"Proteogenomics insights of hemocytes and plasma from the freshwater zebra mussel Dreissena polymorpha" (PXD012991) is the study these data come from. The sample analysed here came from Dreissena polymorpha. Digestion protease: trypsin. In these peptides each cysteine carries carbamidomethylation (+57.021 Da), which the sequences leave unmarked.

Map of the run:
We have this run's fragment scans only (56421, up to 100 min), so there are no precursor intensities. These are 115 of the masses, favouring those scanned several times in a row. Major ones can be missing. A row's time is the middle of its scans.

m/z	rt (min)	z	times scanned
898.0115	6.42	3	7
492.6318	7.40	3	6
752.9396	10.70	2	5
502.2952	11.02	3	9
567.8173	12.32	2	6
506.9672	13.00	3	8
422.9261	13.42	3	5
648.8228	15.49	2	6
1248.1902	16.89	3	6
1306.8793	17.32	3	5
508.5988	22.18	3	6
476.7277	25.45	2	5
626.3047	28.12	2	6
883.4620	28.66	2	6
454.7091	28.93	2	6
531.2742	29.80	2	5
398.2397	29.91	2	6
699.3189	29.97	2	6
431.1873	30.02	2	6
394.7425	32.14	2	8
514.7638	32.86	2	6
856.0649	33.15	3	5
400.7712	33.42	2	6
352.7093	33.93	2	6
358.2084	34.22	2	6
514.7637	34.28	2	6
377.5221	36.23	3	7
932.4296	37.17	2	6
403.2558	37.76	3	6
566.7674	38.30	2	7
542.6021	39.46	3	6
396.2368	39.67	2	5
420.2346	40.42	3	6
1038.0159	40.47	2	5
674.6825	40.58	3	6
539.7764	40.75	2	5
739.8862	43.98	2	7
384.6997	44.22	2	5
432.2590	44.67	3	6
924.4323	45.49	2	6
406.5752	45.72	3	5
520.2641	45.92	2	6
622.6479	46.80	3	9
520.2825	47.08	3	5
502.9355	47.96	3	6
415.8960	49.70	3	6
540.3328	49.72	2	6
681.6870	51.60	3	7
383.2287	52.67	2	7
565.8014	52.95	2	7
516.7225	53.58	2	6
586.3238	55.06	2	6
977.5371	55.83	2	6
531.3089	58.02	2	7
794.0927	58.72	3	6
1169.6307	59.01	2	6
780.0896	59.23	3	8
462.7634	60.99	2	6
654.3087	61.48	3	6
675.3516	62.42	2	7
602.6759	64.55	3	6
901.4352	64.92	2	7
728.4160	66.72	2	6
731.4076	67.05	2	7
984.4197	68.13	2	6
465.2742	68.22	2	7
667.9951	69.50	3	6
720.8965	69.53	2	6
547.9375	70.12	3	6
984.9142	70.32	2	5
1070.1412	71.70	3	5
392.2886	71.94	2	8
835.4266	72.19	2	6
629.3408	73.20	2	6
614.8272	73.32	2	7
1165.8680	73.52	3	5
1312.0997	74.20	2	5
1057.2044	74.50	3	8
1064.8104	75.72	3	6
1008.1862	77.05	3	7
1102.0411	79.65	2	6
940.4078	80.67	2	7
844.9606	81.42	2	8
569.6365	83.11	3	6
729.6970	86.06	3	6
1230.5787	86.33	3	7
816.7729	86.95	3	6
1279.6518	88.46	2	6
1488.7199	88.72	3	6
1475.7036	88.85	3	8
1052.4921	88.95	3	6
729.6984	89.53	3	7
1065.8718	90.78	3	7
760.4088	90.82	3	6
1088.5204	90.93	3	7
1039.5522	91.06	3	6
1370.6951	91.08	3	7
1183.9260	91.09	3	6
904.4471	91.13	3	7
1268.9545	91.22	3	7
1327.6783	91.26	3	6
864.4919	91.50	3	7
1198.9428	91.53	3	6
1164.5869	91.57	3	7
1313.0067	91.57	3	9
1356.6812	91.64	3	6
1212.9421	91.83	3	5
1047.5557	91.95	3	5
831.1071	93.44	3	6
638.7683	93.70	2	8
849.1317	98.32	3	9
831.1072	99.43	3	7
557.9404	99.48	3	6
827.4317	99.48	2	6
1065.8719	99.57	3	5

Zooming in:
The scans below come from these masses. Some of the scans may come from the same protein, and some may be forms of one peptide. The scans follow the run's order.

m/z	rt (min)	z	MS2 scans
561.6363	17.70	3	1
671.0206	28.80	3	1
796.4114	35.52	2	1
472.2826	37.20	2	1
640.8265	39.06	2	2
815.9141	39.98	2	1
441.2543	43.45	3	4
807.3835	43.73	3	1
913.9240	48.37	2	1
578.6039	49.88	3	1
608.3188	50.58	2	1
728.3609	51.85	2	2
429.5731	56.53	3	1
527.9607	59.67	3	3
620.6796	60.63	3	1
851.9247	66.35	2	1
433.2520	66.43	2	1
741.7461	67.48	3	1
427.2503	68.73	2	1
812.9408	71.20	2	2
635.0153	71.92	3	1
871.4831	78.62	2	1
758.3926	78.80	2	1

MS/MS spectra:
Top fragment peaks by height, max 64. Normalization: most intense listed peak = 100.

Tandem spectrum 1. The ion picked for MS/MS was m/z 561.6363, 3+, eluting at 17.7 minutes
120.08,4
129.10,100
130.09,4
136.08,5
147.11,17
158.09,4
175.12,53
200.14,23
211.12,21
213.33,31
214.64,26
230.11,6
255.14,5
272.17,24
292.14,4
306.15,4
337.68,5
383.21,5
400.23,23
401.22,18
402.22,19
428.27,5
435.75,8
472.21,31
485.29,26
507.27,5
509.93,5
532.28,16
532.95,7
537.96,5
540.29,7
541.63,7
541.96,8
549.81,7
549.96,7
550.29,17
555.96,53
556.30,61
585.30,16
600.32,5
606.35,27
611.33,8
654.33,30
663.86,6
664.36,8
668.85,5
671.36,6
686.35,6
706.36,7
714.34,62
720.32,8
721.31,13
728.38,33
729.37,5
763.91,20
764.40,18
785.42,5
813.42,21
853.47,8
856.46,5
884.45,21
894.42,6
Putative IDs:
1) AREDIEVAKNERPR (99%)
Fragment ions: {"y1": 175.12, "y2": 272.17, "y3": 428.27, "y3^2": 214.64, "y5": 671.36, "y6^2": 400.23, "y7^2": 435.75, "y8^2": 485.29, "y9^2": 549.81, "y10^2": 606.35, "y11^2": 663.86, "y12^2": 728.38, "y13^3": 537.96, "b4": 472.21, "b5": 585.30, "b6": 714.34, "b7": 813.42, "b8": 884.45, "b12^2": 706.36, "y1-NH3": 158.09, "y2-NH3": 255.14, "y4-NH3": 540.29, "y5-NH3": 654.33, "y7-NH3": 853.47, "b2-NH3": 211.12, "a6": 686.35, "a8": 856.46, "parent-NH3^3": 555.96, "AK internal": 200.14, "ERP internal": 383.21, "parent-NH3^3+i": 556.30, "y11^2+i": 664.36}

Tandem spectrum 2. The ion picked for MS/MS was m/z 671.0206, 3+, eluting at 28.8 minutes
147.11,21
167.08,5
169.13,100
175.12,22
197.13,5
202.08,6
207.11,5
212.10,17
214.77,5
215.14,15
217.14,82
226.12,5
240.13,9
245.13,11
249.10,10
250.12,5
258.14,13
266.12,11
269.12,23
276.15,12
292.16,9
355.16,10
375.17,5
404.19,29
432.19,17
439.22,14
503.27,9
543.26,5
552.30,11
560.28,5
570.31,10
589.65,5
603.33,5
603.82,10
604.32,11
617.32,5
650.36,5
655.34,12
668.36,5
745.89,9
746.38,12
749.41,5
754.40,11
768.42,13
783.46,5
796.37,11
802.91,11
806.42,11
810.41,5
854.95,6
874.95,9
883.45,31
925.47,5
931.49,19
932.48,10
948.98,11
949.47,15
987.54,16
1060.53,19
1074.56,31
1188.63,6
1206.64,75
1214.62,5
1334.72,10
Putative IDs: unknown

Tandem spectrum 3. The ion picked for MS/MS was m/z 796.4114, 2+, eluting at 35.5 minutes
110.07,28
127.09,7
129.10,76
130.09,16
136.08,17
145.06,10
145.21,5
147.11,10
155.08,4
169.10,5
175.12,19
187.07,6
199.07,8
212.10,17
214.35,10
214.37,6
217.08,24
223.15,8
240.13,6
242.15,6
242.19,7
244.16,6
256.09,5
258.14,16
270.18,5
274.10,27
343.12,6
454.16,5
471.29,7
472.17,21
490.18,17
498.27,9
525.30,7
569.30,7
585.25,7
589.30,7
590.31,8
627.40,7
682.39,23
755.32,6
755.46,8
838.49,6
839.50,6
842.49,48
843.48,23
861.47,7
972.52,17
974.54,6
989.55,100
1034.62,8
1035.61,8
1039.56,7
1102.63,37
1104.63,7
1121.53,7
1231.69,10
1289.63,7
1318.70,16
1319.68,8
Putative IDs:
1) SGESEIFSQRPVQK (99%)
Fragment ions: {"y1": 147.11, "y4": 471.29, "y5": 627.40, "y6": 755.46, "y7": 842.49, "y8": 989.55, "y9": 1102.63, "y10": 1231.69, "y11": 1318.70, "b2": 145.06, "b3": 274.10, "b5": 490.18, "b10": 1121.53, "y1-H2O": 129.10, "y1-NH3": 130.09, "y2-NH3": 258.14, "y8-NH3": 972.52, "b3-H2O": 256.09, "b4-H2O": 343.12, "b5-H2O": 472.17, "b6-H2O": 585.25, "GE internal": 187.07, "ES-H2O internal": 199.07, "ES internal": 217.08}

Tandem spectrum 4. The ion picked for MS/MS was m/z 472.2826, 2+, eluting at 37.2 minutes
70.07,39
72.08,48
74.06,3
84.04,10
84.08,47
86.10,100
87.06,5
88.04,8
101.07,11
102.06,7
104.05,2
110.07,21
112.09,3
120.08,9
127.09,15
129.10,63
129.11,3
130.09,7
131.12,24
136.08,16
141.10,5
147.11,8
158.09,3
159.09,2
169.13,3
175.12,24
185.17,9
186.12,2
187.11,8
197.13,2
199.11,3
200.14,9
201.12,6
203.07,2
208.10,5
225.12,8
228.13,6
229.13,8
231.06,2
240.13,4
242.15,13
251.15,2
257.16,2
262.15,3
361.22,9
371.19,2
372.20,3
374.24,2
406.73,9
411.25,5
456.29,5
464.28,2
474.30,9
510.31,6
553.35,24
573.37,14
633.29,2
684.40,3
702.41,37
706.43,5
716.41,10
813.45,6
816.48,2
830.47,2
Putative IDs:
1) LQEVIVSR (99%)
Fragment ions: {"y1": 175.12, "y2": 262.15, "y3": 361.22, "y4": 474.30, "y5": 573.37, "y6": 702.41, "y7": 830.47, "b2": 242.15, "b3": 371.19, "y1-NH3": 158.09, "y4-H2O": 456.29, "y6-H2O": 684.40, "y7-NH3": 813.45, "y7-H2O^2": 406.73, "b2-NH3": 225.12, "Imm-V": 72.08, "Imm-E-H2O": 84.04, "Imm-L/I": 86.10, "Imm-Q": 101.07, "Imm-E": 102.06, "Imm-R-NH3": 112.09, "Imm-R": 129.11}

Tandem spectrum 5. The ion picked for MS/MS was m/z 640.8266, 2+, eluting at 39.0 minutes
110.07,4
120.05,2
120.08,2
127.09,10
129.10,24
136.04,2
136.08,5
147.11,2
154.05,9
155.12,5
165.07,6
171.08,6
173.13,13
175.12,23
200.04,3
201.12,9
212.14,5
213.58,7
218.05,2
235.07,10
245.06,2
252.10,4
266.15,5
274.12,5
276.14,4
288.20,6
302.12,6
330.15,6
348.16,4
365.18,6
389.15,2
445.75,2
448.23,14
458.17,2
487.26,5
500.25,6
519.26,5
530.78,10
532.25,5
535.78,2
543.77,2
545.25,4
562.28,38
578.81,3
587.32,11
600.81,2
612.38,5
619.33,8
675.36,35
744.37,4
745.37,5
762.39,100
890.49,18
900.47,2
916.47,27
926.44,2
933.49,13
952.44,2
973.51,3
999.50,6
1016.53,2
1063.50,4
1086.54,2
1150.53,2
Putative IDs:
1) LSM[Oxidation]K[Carbamyl]SINCIR (90%)
Fragment ions: {"y1": 175.12, "y2": 288.20, "y3": 448.23, "y4": 562.28, "y5": 675.36, "y6": 762.39, "y7": 933.49, "b2": 201.12, "b3": 348.16, "b4": 519.26, "y4-NH3": 545.25, "y6-H2O": 744.37, "y6-NH3": 745.37, "y7-NH3": 916.47, "y8-CH4SO": 1016.53, "y8-NH3": 1063.50, "y8-NH3^2": 532.25, "y9-NH3": 1150.53, "b3-H2O": 330.15, "a2": 173.13, "SM[Oxidation] internal": 235.07, "CI internal": 274.12}

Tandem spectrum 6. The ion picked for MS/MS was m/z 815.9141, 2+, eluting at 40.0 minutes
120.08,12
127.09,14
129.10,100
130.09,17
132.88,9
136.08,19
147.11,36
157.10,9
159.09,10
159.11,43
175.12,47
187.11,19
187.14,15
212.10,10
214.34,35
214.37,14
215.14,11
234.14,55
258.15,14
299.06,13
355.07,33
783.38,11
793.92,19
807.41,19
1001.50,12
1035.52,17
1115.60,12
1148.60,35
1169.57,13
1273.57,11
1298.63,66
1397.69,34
Putative IDs:
1) SVAEELDRTPAEVSK (90%)
Fragment ions: {"y1": 147.11, "y2": 234.14, "y10": 1115.60, "b2": 187.11, "b3": 258.15, "b9": 1001.50, "b11": 1169.57, "b12": 1298.63, "b13": 1397.69, "y1-H2O": 129.10, "y1-NH3": 130.09, "a2": 159.11, "parent-NH3^2": 807.41}

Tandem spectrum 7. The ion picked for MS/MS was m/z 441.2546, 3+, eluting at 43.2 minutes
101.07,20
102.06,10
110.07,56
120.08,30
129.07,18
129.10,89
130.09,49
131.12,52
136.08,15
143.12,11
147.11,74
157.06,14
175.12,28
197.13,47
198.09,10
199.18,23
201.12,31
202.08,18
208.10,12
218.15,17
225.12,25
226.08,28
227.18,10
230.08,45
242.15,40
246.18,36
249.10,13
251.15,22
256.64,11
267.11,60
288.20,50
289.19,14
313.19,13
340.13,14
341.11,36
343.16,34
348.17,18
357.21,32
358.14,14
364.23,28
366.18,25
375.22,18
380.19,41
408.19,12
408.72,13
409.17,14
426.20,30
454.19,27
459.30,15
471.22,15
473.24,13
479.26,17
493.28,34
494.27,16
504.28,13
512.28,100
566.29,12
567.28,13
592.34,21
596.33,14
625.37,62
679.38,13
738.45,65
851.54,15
Putative IDs:
1) IQNDILIHEVK (98%)
Fragment ions: {"y1": 147.11, "y2": 246.18, "y3": 375.22, "y4": 512.28, "y4^2": 256.64, "y5": 625.37, "y5^2": 313.19, "y6": 738.45, "y7": 851.54, "b2": 242.15, "b4": 471.22, "y1-H2O": 129.10, "y1-NH3": 130.09, "y3-H2O": 357.21, "y4-H2O": 494.27, "b2-NH3": 225.12, "b4-NH3": 454.19, "b5-H2O": 566.29, "b5-NH3": 567.28, "b6-H2O": 679.38, "NDI internal": 343.16, "HEV-H2O internal": 348.17, "QND internal": 358.14, "LIH internal": 364.23, "HEV internal": 366.18, "IHE internal": 380.19, "IHEV internal": 479.26, "LIHE internal": 493.28, "Imm-Q": 101.07, "Imm-E": 102.06, "Imm-H": 110.07}

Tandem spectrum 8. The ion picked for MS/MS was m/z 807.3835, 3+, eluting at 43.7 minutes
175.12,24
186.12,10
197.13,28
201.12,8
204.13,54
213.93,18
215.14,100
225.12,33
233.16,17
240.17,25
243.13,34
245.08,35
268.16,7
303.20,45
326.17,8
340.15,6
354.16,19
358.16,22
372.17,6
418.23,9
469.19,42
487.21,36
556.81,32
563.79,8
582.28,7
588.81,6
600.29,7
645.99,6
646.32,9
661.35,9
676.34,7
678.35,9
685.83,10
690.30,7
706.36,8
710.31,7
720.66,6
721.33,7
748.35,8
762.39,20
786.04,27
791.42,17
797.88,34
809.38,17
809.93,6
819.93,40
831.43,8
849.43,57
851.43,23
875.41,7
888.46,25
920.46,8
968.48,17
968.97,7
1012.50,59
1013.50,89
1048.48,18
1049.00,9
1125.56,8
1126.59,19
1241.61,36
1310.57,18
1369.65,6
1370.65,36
Putative IDs: no confident match
A peptide near this m/z would explain some peaks: ELEDLYSTKDDVGK/2 at m/z 806.39, with y2 204.13, b2 243.13, y3 303.20, b3 372.17, y4 418.23, b4 487.21, b5 600.29, y6 661.35, y7 762.39, y8 849.43, y9 1012.50, y12 1369.65

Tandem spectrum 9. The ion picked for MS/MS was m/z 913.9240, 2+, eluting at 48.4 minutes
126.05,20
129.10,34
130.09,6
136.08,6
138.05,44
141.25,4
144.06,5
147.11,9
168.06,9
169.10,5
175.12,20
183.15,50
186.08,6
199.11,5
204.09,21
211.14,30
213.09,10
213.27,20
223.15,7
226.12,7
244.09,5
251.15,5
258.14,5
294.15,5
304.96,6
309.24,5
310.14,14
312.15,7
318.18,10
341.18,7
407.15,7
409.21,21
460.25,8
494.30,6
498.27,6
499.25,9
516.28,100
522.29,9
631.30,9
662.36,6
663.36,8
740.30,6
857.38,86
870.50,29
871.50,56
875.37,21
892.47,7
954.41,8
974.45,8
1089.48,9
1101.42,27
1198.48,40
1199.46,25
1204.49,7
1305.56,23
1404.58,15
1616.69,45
Putative IDs:
1) LPPDVTDDVDEDPTGNK (90%)
Fragment ions: {"y1": 147.11, "y3": 318.18, "y5": 516.28, "y6": 631.30, "y8": 875.37, "y9": 974.45, "y10": 1089.48, "y11": 1204.49, "y12": 1305.56, "y15": 1616.69, "y16^2": 857.38, "b2": 211.14, "b5": 522.29, "y1-H2O": 129.10, "y1-NH3": 130.09, "y5-H2O": 498.27, "y5-NH3": 499.25, "a2": 183.15, "a5": 494.30, "PT internal": 199.11, "PD internal": 213.09, "PPD internal": 310.14, "PDV internal": 312.15, "PPDV internal": 409.21}

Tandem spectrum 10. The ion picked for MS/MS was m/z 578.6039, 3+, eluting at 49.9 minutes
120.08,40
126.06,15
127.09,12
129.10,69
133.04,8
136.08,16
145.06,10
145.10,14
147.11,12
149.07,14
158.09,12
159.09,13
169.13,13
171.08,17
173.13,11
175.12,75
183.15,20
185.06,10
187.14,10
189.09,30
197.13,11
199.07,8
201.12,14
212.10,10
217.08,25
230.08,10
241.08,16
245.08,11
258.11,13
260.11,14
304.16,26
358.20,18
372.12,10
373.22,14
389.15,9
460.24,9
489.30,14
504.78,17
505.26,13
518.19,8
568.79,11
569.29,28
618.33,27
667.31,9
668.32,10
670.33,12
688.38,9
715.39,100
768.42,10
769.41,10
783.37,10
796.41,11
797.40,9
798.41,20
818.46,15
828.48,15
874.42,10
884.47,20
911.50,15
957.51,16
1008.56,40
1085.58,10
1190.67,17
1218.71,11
Putative IDs:
1) MQEEMQELPEWKR (99%)
Fragment ions: {"y1": 175.12, "y3": 489.30, "y4": 618.33, "y5": 715.39, "y5^2": 358.20, "y6": 828.48, "y7": 957.51, "y8": 1085.58, "b2": 260.11, "b3": 389.15, "b4": 518.19, "y1-NH3": 158.09, "b3-NH3": 372.12, "Imm-W": 159.09}

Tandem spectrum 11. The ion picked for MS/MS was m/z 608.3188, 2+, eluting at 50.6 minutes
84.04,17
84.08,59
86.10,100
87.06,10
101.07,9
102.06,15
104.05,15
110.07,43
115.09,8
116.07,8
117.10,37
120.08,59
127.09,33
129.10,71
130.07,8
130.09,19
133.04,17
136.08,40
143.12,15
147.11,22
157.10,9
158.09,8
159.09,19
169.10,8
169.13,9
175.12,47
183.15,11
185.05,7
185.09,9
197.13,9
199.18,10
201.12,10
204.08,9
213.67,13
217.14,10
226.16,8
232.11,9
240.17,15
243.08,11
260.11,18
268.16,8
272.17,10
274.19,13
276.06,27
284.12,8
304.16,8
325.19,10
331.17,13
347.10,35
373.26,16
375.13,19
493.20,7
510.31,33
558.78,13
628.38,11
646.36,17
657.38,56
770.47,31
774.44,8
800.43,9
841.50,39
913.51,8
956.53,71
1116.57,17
Putative IDs:
1) VCDALFHVVR (99%)
Fragment ions: {"y1": 175.12, "y2": 274.19, "y3": 373.26, "y4": 510.31, "y5": 657.38, "y6": 770.47, "y7": 841.50, "y8": 956.53, "y9": 1116.57, "y9^2": 558.78, "b2": 260.11, "b3": 375.13, "y1-NH3": 158.09, "a2": 232.11, "CD internal": 276.06, "CDA internal": 347.10, "Imm-L/I": 86.10, "Imm-H": 110.07, "Imm-F": 120.08, "Imm-C(cam)": 133.04}

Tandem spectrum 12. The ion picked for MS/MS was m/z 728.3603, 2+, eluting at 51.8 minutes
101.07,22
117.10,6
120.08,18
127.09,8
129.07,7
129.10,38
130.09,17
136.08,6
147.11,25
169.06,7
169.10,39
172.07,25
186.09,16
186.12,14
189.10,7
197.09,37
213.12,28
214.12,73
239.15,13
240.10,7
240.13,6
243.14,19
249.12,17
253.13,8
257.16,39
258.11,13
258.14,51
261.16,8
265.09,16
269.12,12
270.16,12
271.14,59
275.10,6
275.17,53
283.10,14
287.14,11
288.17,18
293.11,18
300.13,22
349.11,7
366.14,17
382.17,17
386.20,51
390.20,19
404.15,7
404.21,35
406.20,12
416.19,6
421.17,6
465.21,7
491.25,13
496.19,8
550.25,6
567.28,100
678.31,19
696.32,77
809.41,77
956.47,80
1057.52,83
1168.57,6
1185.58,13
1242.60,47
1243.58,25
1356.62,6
Putative IDs:
1) VNGQTFLEYEQK (99%)
Fragment ions: {"y1": 147.11, "y2": 275.17, "y3": 404.21, "y4": 567.28, "y5": 696.32, "y6": 809.41, "y7": 956.47, "y8": 1057.52, "y9": 1185.58, "y10": 1242.60, "b2": 214.12, "b3": 271.14, "y1-H2O": 129.10, "y1-NH3": 130.09, "y2-H2O": 257.16, "y2-NH3": 258.14, "y3-H2O": 386.20, "y5-H2O": 678.31, "b2-NH3": 197.09, "b3-H2O": 253.13, "b4-NH3": 382.17, "a2": 186.12, "NG internal": 172.07, "GQ internal": 186.09, "EQ-H2O internal": 240.10, "LE internal": 243.14, "TF internal": 249.12, "EQ internal": 258.11, "FL internal": 261.16, "GQT-H2O internal": 269.12, "EY-H2O internal": 275.10, "GQT internal": 287.14, "EY internal": 293.11, "NGQ internal": 300.13, "FLE internal": 390.20, "LEY internal": 406.20, "YEQ internal": 421.17, "TFLE internal": 491.25, "Imm-Q": 101.07, "Imm-F": 120.08, "Imm-Y": 136.08}

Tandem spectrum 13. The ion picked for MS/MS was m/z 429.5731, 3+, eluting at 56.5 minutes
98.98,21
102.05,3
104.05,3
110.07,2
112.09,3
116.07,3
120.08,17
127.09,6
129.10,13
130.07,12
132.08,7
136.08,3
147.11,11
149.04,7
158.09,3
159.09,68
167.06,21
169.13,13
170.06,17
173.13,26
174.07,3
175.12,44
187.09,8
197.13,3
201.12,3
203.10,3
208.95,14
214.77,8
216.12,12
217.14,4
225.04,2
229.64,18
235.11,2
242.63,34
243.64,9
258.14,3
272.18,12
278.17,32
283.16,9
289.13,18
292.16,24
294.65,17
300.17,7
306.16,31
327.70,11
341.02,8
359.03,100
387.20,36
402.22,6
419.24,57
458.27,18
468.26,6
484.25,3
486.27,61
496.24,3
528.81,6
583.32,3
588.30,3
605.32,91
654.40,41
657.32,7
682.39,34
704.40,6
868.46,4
Putative IDs:
1) TERVPVWLMR (99%)
Fragment ions: {"y1": 175.12, "y2": 306.16, "y3": 419.24, "y4": 605.32, "y5": 704.40, "y8^2": 528.81, "b3": 387.20, "b4": 486.27, "b4^2": 243.64, "b5": 583.32, "b5^2": 292.16, "b6": 682.39, "b7": 868.46, "y1-NH3": 158.09, "y2-NH3": 289.13, "y3-NH3": 402.22, "y4-NH3": 588.30, "y4-NH3^2": 294.65, "b4-H2O": 468.26, "b5-H2O^2": 283.16, "a2": 203.10, "a4": 458.27, "a6": 654.40, "VP-CO internal": 169.13, "VP internal": 197.13, "WL-CO internal": 272.18, "WL internal": 300.17, "Imm-E": 102.05, "Imm-M": 104.05, "Imm-R-NH3": 112.09, "Imm-W": 159.09}

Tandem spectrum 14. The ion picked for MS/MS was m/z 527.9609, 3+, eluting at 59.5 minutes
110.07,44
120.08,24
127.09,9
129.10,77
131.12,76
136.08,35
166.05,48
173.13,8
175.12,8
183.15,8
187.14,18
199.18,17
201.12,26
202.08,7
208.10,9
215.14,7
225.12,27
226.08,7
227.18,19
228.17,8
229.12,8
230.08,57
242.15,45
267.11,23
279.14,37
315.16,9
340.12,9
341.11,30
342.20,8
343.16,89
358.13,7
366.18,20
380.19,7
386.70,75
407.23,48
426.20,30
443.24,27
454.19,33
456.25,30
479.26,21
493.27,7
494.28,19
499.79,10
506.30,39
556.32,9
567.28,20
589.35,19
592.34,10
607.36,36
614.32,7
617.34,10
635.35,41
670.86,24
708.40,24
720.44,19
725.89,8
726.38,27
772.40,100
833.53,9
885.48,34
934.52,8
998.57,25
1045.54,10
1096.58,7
Against scan 7, the neutral mass is about 260.12 Da heavier. Recurring here: scan 7's b2. Shifted by that mass, divided by the ion's charge: scan 7's y1 to 407.23 (y3 here), y2 to 506.30 (y4 here), y3 to 635.35 (y5 here), y4 to 772.40 (y6 here), y4^2 to 386.70 (y6^2 here).
Putative IDs:
1) IQNDILIHEVKLM[Oxidation] (99%)
Fragment ions: {"y1": 166.05, "y2": 279.14, "y3": 407.23, "y4": 506.30, "y5": 635.35, "y6": 772.40, "y6^2": 386.70, "y7": 885.48, "y7^2": 443.24, "y8": 998.57, "y8^2": 499.79, "y9^2": 556.32, "y11^2": 670.86, "b2": 242.15, "y2-CH4SO": 215.14, "y5-H2O": 617.34, "y6-CH4SO": 708.40, "y12-H2O^2": 725.89, "y12-NH3^2": 726.38, "b2-NH3": 225.12, "b4-NH3": 454.19, "b5-NH3": 567.28, "IL-CO internal": 199.18, "DI-CO internal": 201.12, "ND-CO internal": 202.08, "IL internal": 227.18, "VK internal": 228.17, "DI internal": 229.12, "ND internal": 230.08, "HE internal": 267.11, "DIL internal": 342.20, "NDI internal": 343.16, "QND internal": 358.13, "HEV internal": 366.18, "IHE internal": 380.19, "NDIL internal": 456.25, "IHEV internal": 479.26, "LIHE internal": 493.27, "HEVK internal": 494.28, "Imm-H": 110.07}

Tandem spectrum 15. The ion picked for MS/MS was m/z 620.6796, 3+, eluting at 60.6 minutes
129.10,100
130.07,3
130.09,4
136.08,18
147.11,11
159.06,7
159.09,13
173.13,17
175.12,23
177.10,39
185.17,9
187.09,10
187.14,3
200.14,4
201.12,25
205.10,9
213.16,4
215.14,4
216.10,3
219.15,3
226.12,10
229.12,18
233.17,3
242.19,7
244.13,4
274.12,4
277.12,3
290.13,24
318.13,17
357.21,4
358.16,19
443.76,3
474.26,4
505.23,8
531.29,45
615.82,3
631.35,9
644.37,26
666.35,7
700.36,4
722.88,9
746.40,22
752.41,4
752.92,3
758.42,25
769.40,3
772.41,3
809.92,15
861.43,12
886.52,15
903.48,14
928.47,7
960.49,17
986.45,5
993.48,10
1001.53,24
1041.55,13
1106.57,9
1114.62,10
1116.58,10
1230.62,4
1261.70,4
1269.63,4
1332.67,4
Putative IDs:
1) LKDLEFIDKNIGGLER (99%)
Fragment ions: {"y1": 175.12, "y4": 474.26, "y5": 531.29, "y6": 644.37, "y7": 758.42, "y8": 886.52, "y8^2": 443.76, "y9": 1001.53, "y10": 1114.62, "y11": 1261.70, "y11^2": 631.35, "y13^2": 752.41, "y14^2": 809.92, "b2": 242.19, "b3": 357.21, "b6": 746.40, "DLE internal": 358.16, "DLEF internal": 505.23}
Probable co-eluting peptide: MWVLTNGVVDSRPCVK/3 at m/z 620.99, with y1 147.11, b2 318.13, y7 861.43, y8 960.49, y10 1116.58, y11 1230.62

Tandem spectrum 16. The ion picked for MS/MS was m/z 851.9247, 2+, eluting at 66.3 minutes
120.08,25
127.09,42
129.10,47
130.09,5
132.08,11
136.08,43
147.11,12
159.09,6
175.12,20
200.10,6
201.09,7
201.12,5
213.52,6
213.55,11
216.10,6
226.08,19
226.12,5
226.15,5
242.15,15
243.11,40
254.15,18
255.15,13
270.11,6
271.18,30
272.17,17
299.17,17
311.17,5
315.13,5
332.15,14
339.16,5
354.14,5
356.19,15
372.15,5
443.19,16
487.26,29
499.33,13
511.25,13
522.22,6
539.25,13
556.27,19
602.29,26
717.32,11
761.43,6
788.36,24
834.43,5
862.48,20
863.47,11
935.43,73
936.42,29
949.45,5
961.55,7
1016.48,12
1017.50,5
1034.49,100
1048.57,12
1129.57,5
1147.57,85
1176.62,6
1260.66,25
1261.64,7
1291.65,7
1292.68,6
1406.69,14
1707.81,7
Putative IDs:
1) AENQLIVFADDTNPR (99%)
Fragment ions: {"y1": 175.12, "y2": 272.17, "y4": 487.26, "y5": 602.29, "y6": 717.32, "y7": 788.36, "y8": 935.43, "y9": 1034.49, "y10": 1147.57, "y11": 1260.66, "b2": 201.09, "b3": 315.13, "b4": 443.19, "b5": 556.27, "y2-NH3": 255.15, "y9-H2O": 1016.48, "y10-H2O": 1129.57, "b5-NH3": 539.25, "TN internal": 216.10, "QL internal": 242.15, "NQ internal": 243.11, "ENQ-H2O internal": 354.14, "NQL internal": 356.19, "ENQ internal": 372.15, "Imm-F": 120.08}

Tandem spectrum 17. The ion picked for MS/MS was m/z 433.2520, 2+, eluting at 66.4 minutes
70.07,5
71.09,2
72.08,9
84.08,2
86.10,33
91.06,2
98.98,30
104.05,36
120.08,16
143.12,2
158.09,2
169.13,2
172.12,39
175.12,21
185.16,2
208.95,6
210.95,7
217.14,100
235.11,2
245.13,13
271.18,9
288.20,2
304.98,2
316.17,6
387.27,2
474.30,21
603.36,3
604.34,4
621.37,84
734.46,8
Putative IDs:
1) MLFTVVR (75%)
Fragment ions: {"y1": 175.12, "y4": 474.30, "y5": 621.37, "y6": 734.46, "b2": 245.13, "y1-NH3": 158.09, "y5-H2O": 603.36, "y5-NH3": 604.34, "a2": 217.14, "Imm-V": 72.08, "Imm-L/I": 86.10, "Imm-M": 104.05, "Imm-F": 120.08}

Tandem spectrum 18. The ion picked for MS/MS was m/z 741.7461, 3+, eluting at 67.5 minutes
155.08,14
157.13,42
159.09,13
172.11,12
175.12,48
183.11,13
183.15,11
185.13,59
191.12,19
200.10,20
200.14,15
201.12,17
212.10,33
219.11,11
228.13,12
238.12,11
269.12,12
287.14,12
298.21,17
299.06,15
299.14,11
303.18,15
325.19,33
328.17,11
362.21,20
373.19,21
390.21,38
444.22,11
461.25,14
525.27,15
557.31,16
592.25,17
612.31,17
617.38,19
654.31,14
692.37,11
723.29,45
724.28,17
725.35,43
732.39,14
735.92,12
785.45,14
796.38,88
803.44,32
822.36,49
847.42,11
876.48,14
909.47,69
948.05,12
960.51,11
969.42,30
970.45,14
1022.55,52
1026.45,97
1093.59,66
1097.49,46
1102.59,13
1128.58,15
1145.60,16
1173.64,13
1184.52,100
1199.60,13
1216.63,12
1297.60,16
Putative IDs: no confident match

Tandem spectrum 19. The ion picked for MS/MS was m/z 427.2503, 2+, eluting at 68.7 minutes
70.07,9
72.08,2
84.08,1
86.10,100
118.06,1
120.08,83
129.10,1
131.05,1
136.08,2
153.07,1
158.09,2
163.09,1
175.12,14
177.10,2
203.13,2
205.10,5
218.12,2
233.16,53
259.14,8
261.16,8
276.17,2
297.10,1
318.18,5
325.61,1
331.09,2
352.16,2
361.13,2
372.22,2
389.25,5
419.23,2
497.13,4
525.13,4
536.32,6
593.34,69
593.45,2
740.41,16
Putative IDs:
1) LFGFITR (99%)
Fragment ions: {"y1": 175.12, "y2": 276.17, "y3": 389.25, "y4": 536.32, "y5": 593.34, "y6": 740.41, "b2": 261.16, "b3": 318.18, "y1-NH3": 158.09, "y2-NH3": 259.14, "y3-NH3": 372.22, "a2": 233.16, "FG-CO internal": 177.10, "FG internal": 205.10, "FGF internal": 352.16, "GFIT internal": 419.23, "Imm-L/I": 86.10, "Imm-F": 120.08}

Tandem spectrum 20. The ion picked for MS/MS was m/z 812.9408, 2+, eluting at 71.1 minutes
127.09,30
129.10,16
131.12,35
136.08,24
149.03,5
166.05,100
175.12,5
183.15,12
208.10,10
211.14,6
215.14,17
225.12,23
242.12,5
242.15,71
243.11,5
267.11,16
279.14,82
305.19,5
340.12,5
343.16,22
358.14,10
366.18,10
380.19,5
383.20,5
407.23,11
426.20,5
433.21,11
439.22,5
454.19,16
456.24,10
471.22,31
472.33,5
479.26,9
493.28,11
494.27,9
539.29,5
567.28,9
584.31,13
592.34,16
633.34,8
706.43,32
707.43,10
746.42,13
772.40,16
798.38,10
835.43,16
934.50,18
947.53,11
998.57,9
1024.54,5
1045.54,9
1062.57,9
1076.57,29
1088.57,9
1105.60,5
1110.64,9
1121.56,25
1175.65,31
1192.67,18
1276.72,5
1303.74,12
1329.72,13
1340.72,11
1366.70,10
Against scan 14, the neutral mass is about 43.01 Da heavier. The peaks in common include scan 14's b2, y1 and y2.
Putative IDs:
1) IQNDILIHEVK[Carbamyl]LM[Oxidation] (90%)
Fragment ions: {"y1": 166.05, "y2": 279.14, "b2": 242.15, "b4": 471.22, "b5": 584.31, "b8": 947.53, "b9": 1076.57, "b10": 1175.65, "y2-CH4SO": 215.14, "y3-NH3": 433.21, "y6-NH3": 798.38, "y8-NH3": 1024.54, "y11-NH3": 1366.70, "b2-NH3": 225.12, "b4-NH3": 454.19, "b5-NH3": 567.28, "b11-NH3": 1329.72, "QN internal": 243.11, "HE internal": 267.11, "NDI internal": 343.16, "QND internal": 358.14, "HEV internal": 366.18, "IHE internal": 380.19, "NDIL internal": 456.24, "IHEV internal": 479.26, "LIHE internal": 493.28}

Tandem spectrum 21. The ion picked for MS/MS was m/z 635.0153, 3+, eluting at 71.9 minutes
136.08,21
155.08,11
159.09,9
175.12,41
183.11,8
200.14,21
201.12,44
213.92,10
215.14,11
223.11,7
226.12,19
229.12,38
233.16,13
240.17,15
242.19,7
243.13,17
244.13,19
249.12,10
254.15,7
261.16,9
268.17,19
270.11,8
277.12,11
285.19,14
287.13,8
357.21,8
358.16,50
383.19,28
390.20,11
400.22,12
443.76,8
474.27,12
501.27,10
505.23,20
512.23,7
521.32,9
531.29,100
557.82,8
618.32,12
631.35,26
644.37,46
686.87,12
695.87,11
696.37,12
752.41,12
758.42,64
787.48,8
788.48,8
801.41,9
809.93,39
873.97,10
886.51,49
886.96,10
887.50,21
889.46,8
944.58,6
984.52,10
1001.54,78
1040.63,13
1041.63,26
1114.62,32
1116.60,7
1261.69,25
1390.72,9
Against scan 15, the neutral mass is about 43.01 Da heavier. Recurring here: that scan's y8, y8^2, y9, y10, y11, y11^2, y13^2 and y14^2. Shifted by that mass: that scan's b2 to 285.19, b3 to 400.22.
Putative IDs:
1) LK[Carbamyl]DLEFIDKNIGGLER (85%)
2) [Carbamyl]-LKDLEFIDKNIGGLER (5%)
Same sequence; the site is what is uncertain.
Fragment ions for the first candidate: {"y1": 175.12, "y4": 474.27, "y5": 531.29, "y6": 644.37, "y7": 758.42, "y8": 886.51, "y8^2": 443.76, "y9": 1001.54, "y9^2": 501.27, "y10": 1114.62, "y10^2": 557.82, "y11": 1261.69, "y11^2": 631.35, "y12": 1390.72, "y12^2": 695.87, "y13^2": 752.41, "y14^2": 809.93, "b2": 285.19, "b3": 400.22, "y2-NH3": 287.13, "y14-NH3^2": 801.41, "y15-NH3^2": 886.96, "b2-NH3": 268.17, "b3-NH3": 383.19, "DL-CO internal": 201.12, "LE-CO internal": 215.14, "DL internal": 229.12, "FI-CO internal": 233.16, "LE internal": 243.13, "DK internal": 244.13, "EF-CO internal": 249.12, "FI internal": 261.16, "EF internal": 277.12, "IDK internal": 357.21, "DLE internal": 358.16, "LEF internal": 390.20, "DLEF internal": 505.23, "y12^2+i": 696.37}

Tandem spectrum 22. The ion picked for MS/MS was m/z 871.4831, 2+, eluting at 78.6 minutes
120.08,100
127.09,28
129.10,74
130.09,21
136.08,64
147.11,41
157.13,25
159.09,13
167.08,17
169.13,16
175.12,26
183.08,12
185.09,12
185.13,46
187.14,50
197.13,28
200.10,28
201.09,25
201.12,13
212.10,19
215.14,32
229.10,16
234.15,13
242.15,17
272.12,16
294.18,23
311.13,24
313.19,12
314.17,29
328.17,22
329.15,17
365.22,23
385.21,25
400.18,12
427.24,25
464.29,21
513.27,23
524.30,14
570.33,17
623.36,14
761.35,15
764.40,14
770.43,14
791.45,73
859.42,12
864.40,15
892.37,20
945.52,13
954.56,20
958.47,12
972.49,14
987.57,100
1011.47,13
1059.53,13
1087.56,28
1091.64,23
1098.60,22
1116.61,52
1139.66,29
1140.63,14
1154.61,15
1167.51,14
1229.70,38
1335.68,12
Putative IDs:
1) LAEAQIEPVPMVVFAK (99%)
Fragment ions: {"y1": 147.11, "y3": 365.22, "y4": 464.29, "y7": 791.45, "y9": 987.57, "y10": 1116.61, "y11": 1229.70, "b2": 185.13, "b3": 314.17, "b4": 385.21, "b5": 513.27, "y1-H2O": 129.10, "y1-NH3": 130.09, "y2-NH3": 201.12, "y10-H2O": 1098.60, "a2": 157.13, "AEA internal": 272.12, "PVP internal": 294.18, "EAQ-H2O internal": 311.13, "AQI internal": 313.19, "VPM internal": 328.17, "EAQ internal": 329.15, "AEAQ internal": 400.18, "VPMV internal": 427.24, "PVPMVV internal": 623.36, "Imm-F": 120.08}

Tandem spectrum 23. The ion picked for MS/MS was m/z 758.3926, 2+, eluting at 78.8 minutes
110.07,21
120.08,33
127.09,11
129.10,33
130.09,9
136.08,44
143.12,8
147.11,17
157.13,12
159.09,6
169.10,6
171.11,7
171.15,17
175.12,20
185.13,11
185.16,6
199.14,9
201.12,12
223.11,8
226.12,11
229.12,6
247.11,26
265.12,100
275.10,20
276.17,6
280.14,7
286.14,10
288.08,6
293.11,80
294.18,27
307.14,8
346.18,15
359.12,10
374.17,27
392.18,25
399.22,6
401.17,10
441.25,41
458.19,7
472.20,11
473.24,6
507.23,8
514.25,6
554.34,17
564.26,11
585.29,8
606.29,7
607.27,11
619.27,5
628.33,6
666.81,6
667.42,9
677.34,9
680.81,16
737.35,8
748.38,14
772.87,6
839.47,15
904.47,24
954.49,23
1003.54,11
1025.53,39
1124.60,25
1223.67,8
Putative IDs:
1) EYVVADGDIIFFK (99%)
Fragment ions: {"y1": 147.11, "y2": 294.18, "y3": 441.25, "y4": 554.34, "y5": 667.42, "y7": 839.47, "y8": 954.49, "y9": 1025.53, "y10": 1124.60, "y11": 1223.67, "b2": 293.11, "b3": 392.18, "y1-H2O": 129.10, "y1-NH3": 130.09, "y2-H2O": 276.17, "b2-H2O": 275.10, "b3-H2O": 374.17, "b4-H2O": 473.24, "a2": 265.12, "VA-CO internal": 143.12, "VA internal": 171.11, "VV-CO internal": 171.15, "VV internal": 199.14, "DI-CO internal": 201.12, "DI internal": 229.12, "VAD internal": 286.14, "DGD internal": 288.08, "ADGD internal": 359.12, "GDII internal": 399.22, "DGDI internal": 401.17, "Imm-F": 120.08, "Imm-Y": 136.08}

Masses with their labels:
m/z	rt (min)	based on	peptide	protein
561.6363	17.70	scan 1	AREDIEVAKNERPR	Band 7 domain-containing protein (A0A9D4JLC7)
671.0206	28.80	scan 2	unknown	-
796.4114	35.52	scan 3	SGESEIFSQRPVQK	Exocyst complex component 2 (A0A9D4EEP1)
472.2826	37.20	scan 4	LQEVIVSR	Splicing factor 3B subunit 3 (A0A9D4IF30)
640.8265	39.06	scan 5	LSM[Oxidation]K[Carbamyl]SINCIR	Galectin (A0A9D4KST6)
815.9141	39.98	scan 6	SVAEELDRTPAEVSK	Splicing factor 3B subunit 3 (A0A9D4IF30)
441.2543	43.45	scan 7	IQNDILIHEVK	Galectin (A0A9D4KST6)
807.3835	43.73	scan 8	unknown	-
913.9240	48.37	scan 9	LPPDVTDDVDEDPTGNK	Splicing factor 3B subunit 3 (A0A9D4IF30)
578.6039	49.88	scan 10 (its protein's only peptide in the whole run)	MQEEMQELPEWKR	Uncharacterized protein (A0A9D4FU60) (rests on one peptide)
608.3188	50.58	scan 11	VCDALFHVVR	Obg-like ATPase 1 (A0A9D4H1F8)
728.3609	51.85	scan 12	VNGQTFLEYEQK	Galectin (A0A9D4KST6)
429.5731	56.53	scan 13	TERVPVWLMR	Uroporphyrinogen decarboxylase (A0A9D4BB84)
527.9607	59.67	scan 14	IQNDILIHEVKLM[Oxidation]	Galectin (A0A9D4KST6)
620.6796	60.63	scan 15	LKDLEFIDKNIGGLER	Obg-like ATPase 1 (A0A9D4H1F8)
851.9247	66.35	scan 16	AENQLIVFADDTNPR	Splicing factor 3B subunit 3 (A0A9D4IF30)
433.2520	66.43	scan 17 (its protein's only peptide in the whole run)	MLFTVVR (uncertain)	Uncharacterized protein (A0A9D4S133), if the peptide is right (rests on one peptide)
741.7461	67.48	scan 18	unknown	-
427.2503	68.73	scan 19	LFGFITR	DCC-interacting protein 13-alpha (A0A9D4JP55)
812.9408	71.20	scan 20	IQNDILIHEVK[Carbamyl]LM[Oxidation]	Galectin (A0A9D4KST6)
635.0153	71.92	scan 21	LK[Carbamyl]DLEFIDKNIGGLER (site uncertain)	Obg-like ATPase 1 (A0A9D4H1F8)
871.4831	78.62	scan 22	LAEAQIEPVPMVVFAK	Uroporphyrinogen decarboxylase (A0A9D4BB84)
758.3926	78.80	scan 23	EYVVADGDIIFFK	Obg-like ATPase 1 (A0A9D4H1F8)

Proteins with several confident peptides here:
- Scans 4, 6, 9 and 16: 4 peptides of Splicing factor 3B subunit 3 (DPMN_172961, A0A9D4IF30). These scans cover residues 27-34, 1016-1030, 1057-1073 and 1191-1205 of its 1216 residues.
- Scans 5, 7, 12, 14 and 20: 4 peptides of Galectin (DPMN_087444, A0A9D4KST6). These scans cover residues 112-146 of its 146 residues.
- Scans 11, 15, 21 and 23: 3 peptides of Obg-like ATPase 1 (DPMN_128752, A0A9D4H1F8). These scans cover residues 116-125, 154-169 and 373-385 of its 398 residues.
- Scans 13 and 22: 2 peptides of Uroporphyrinogen decarboxylase (DPMN_083574, A0A9D4BB84). These scans cover residues 60-69 and 282-297 of its 402 residues.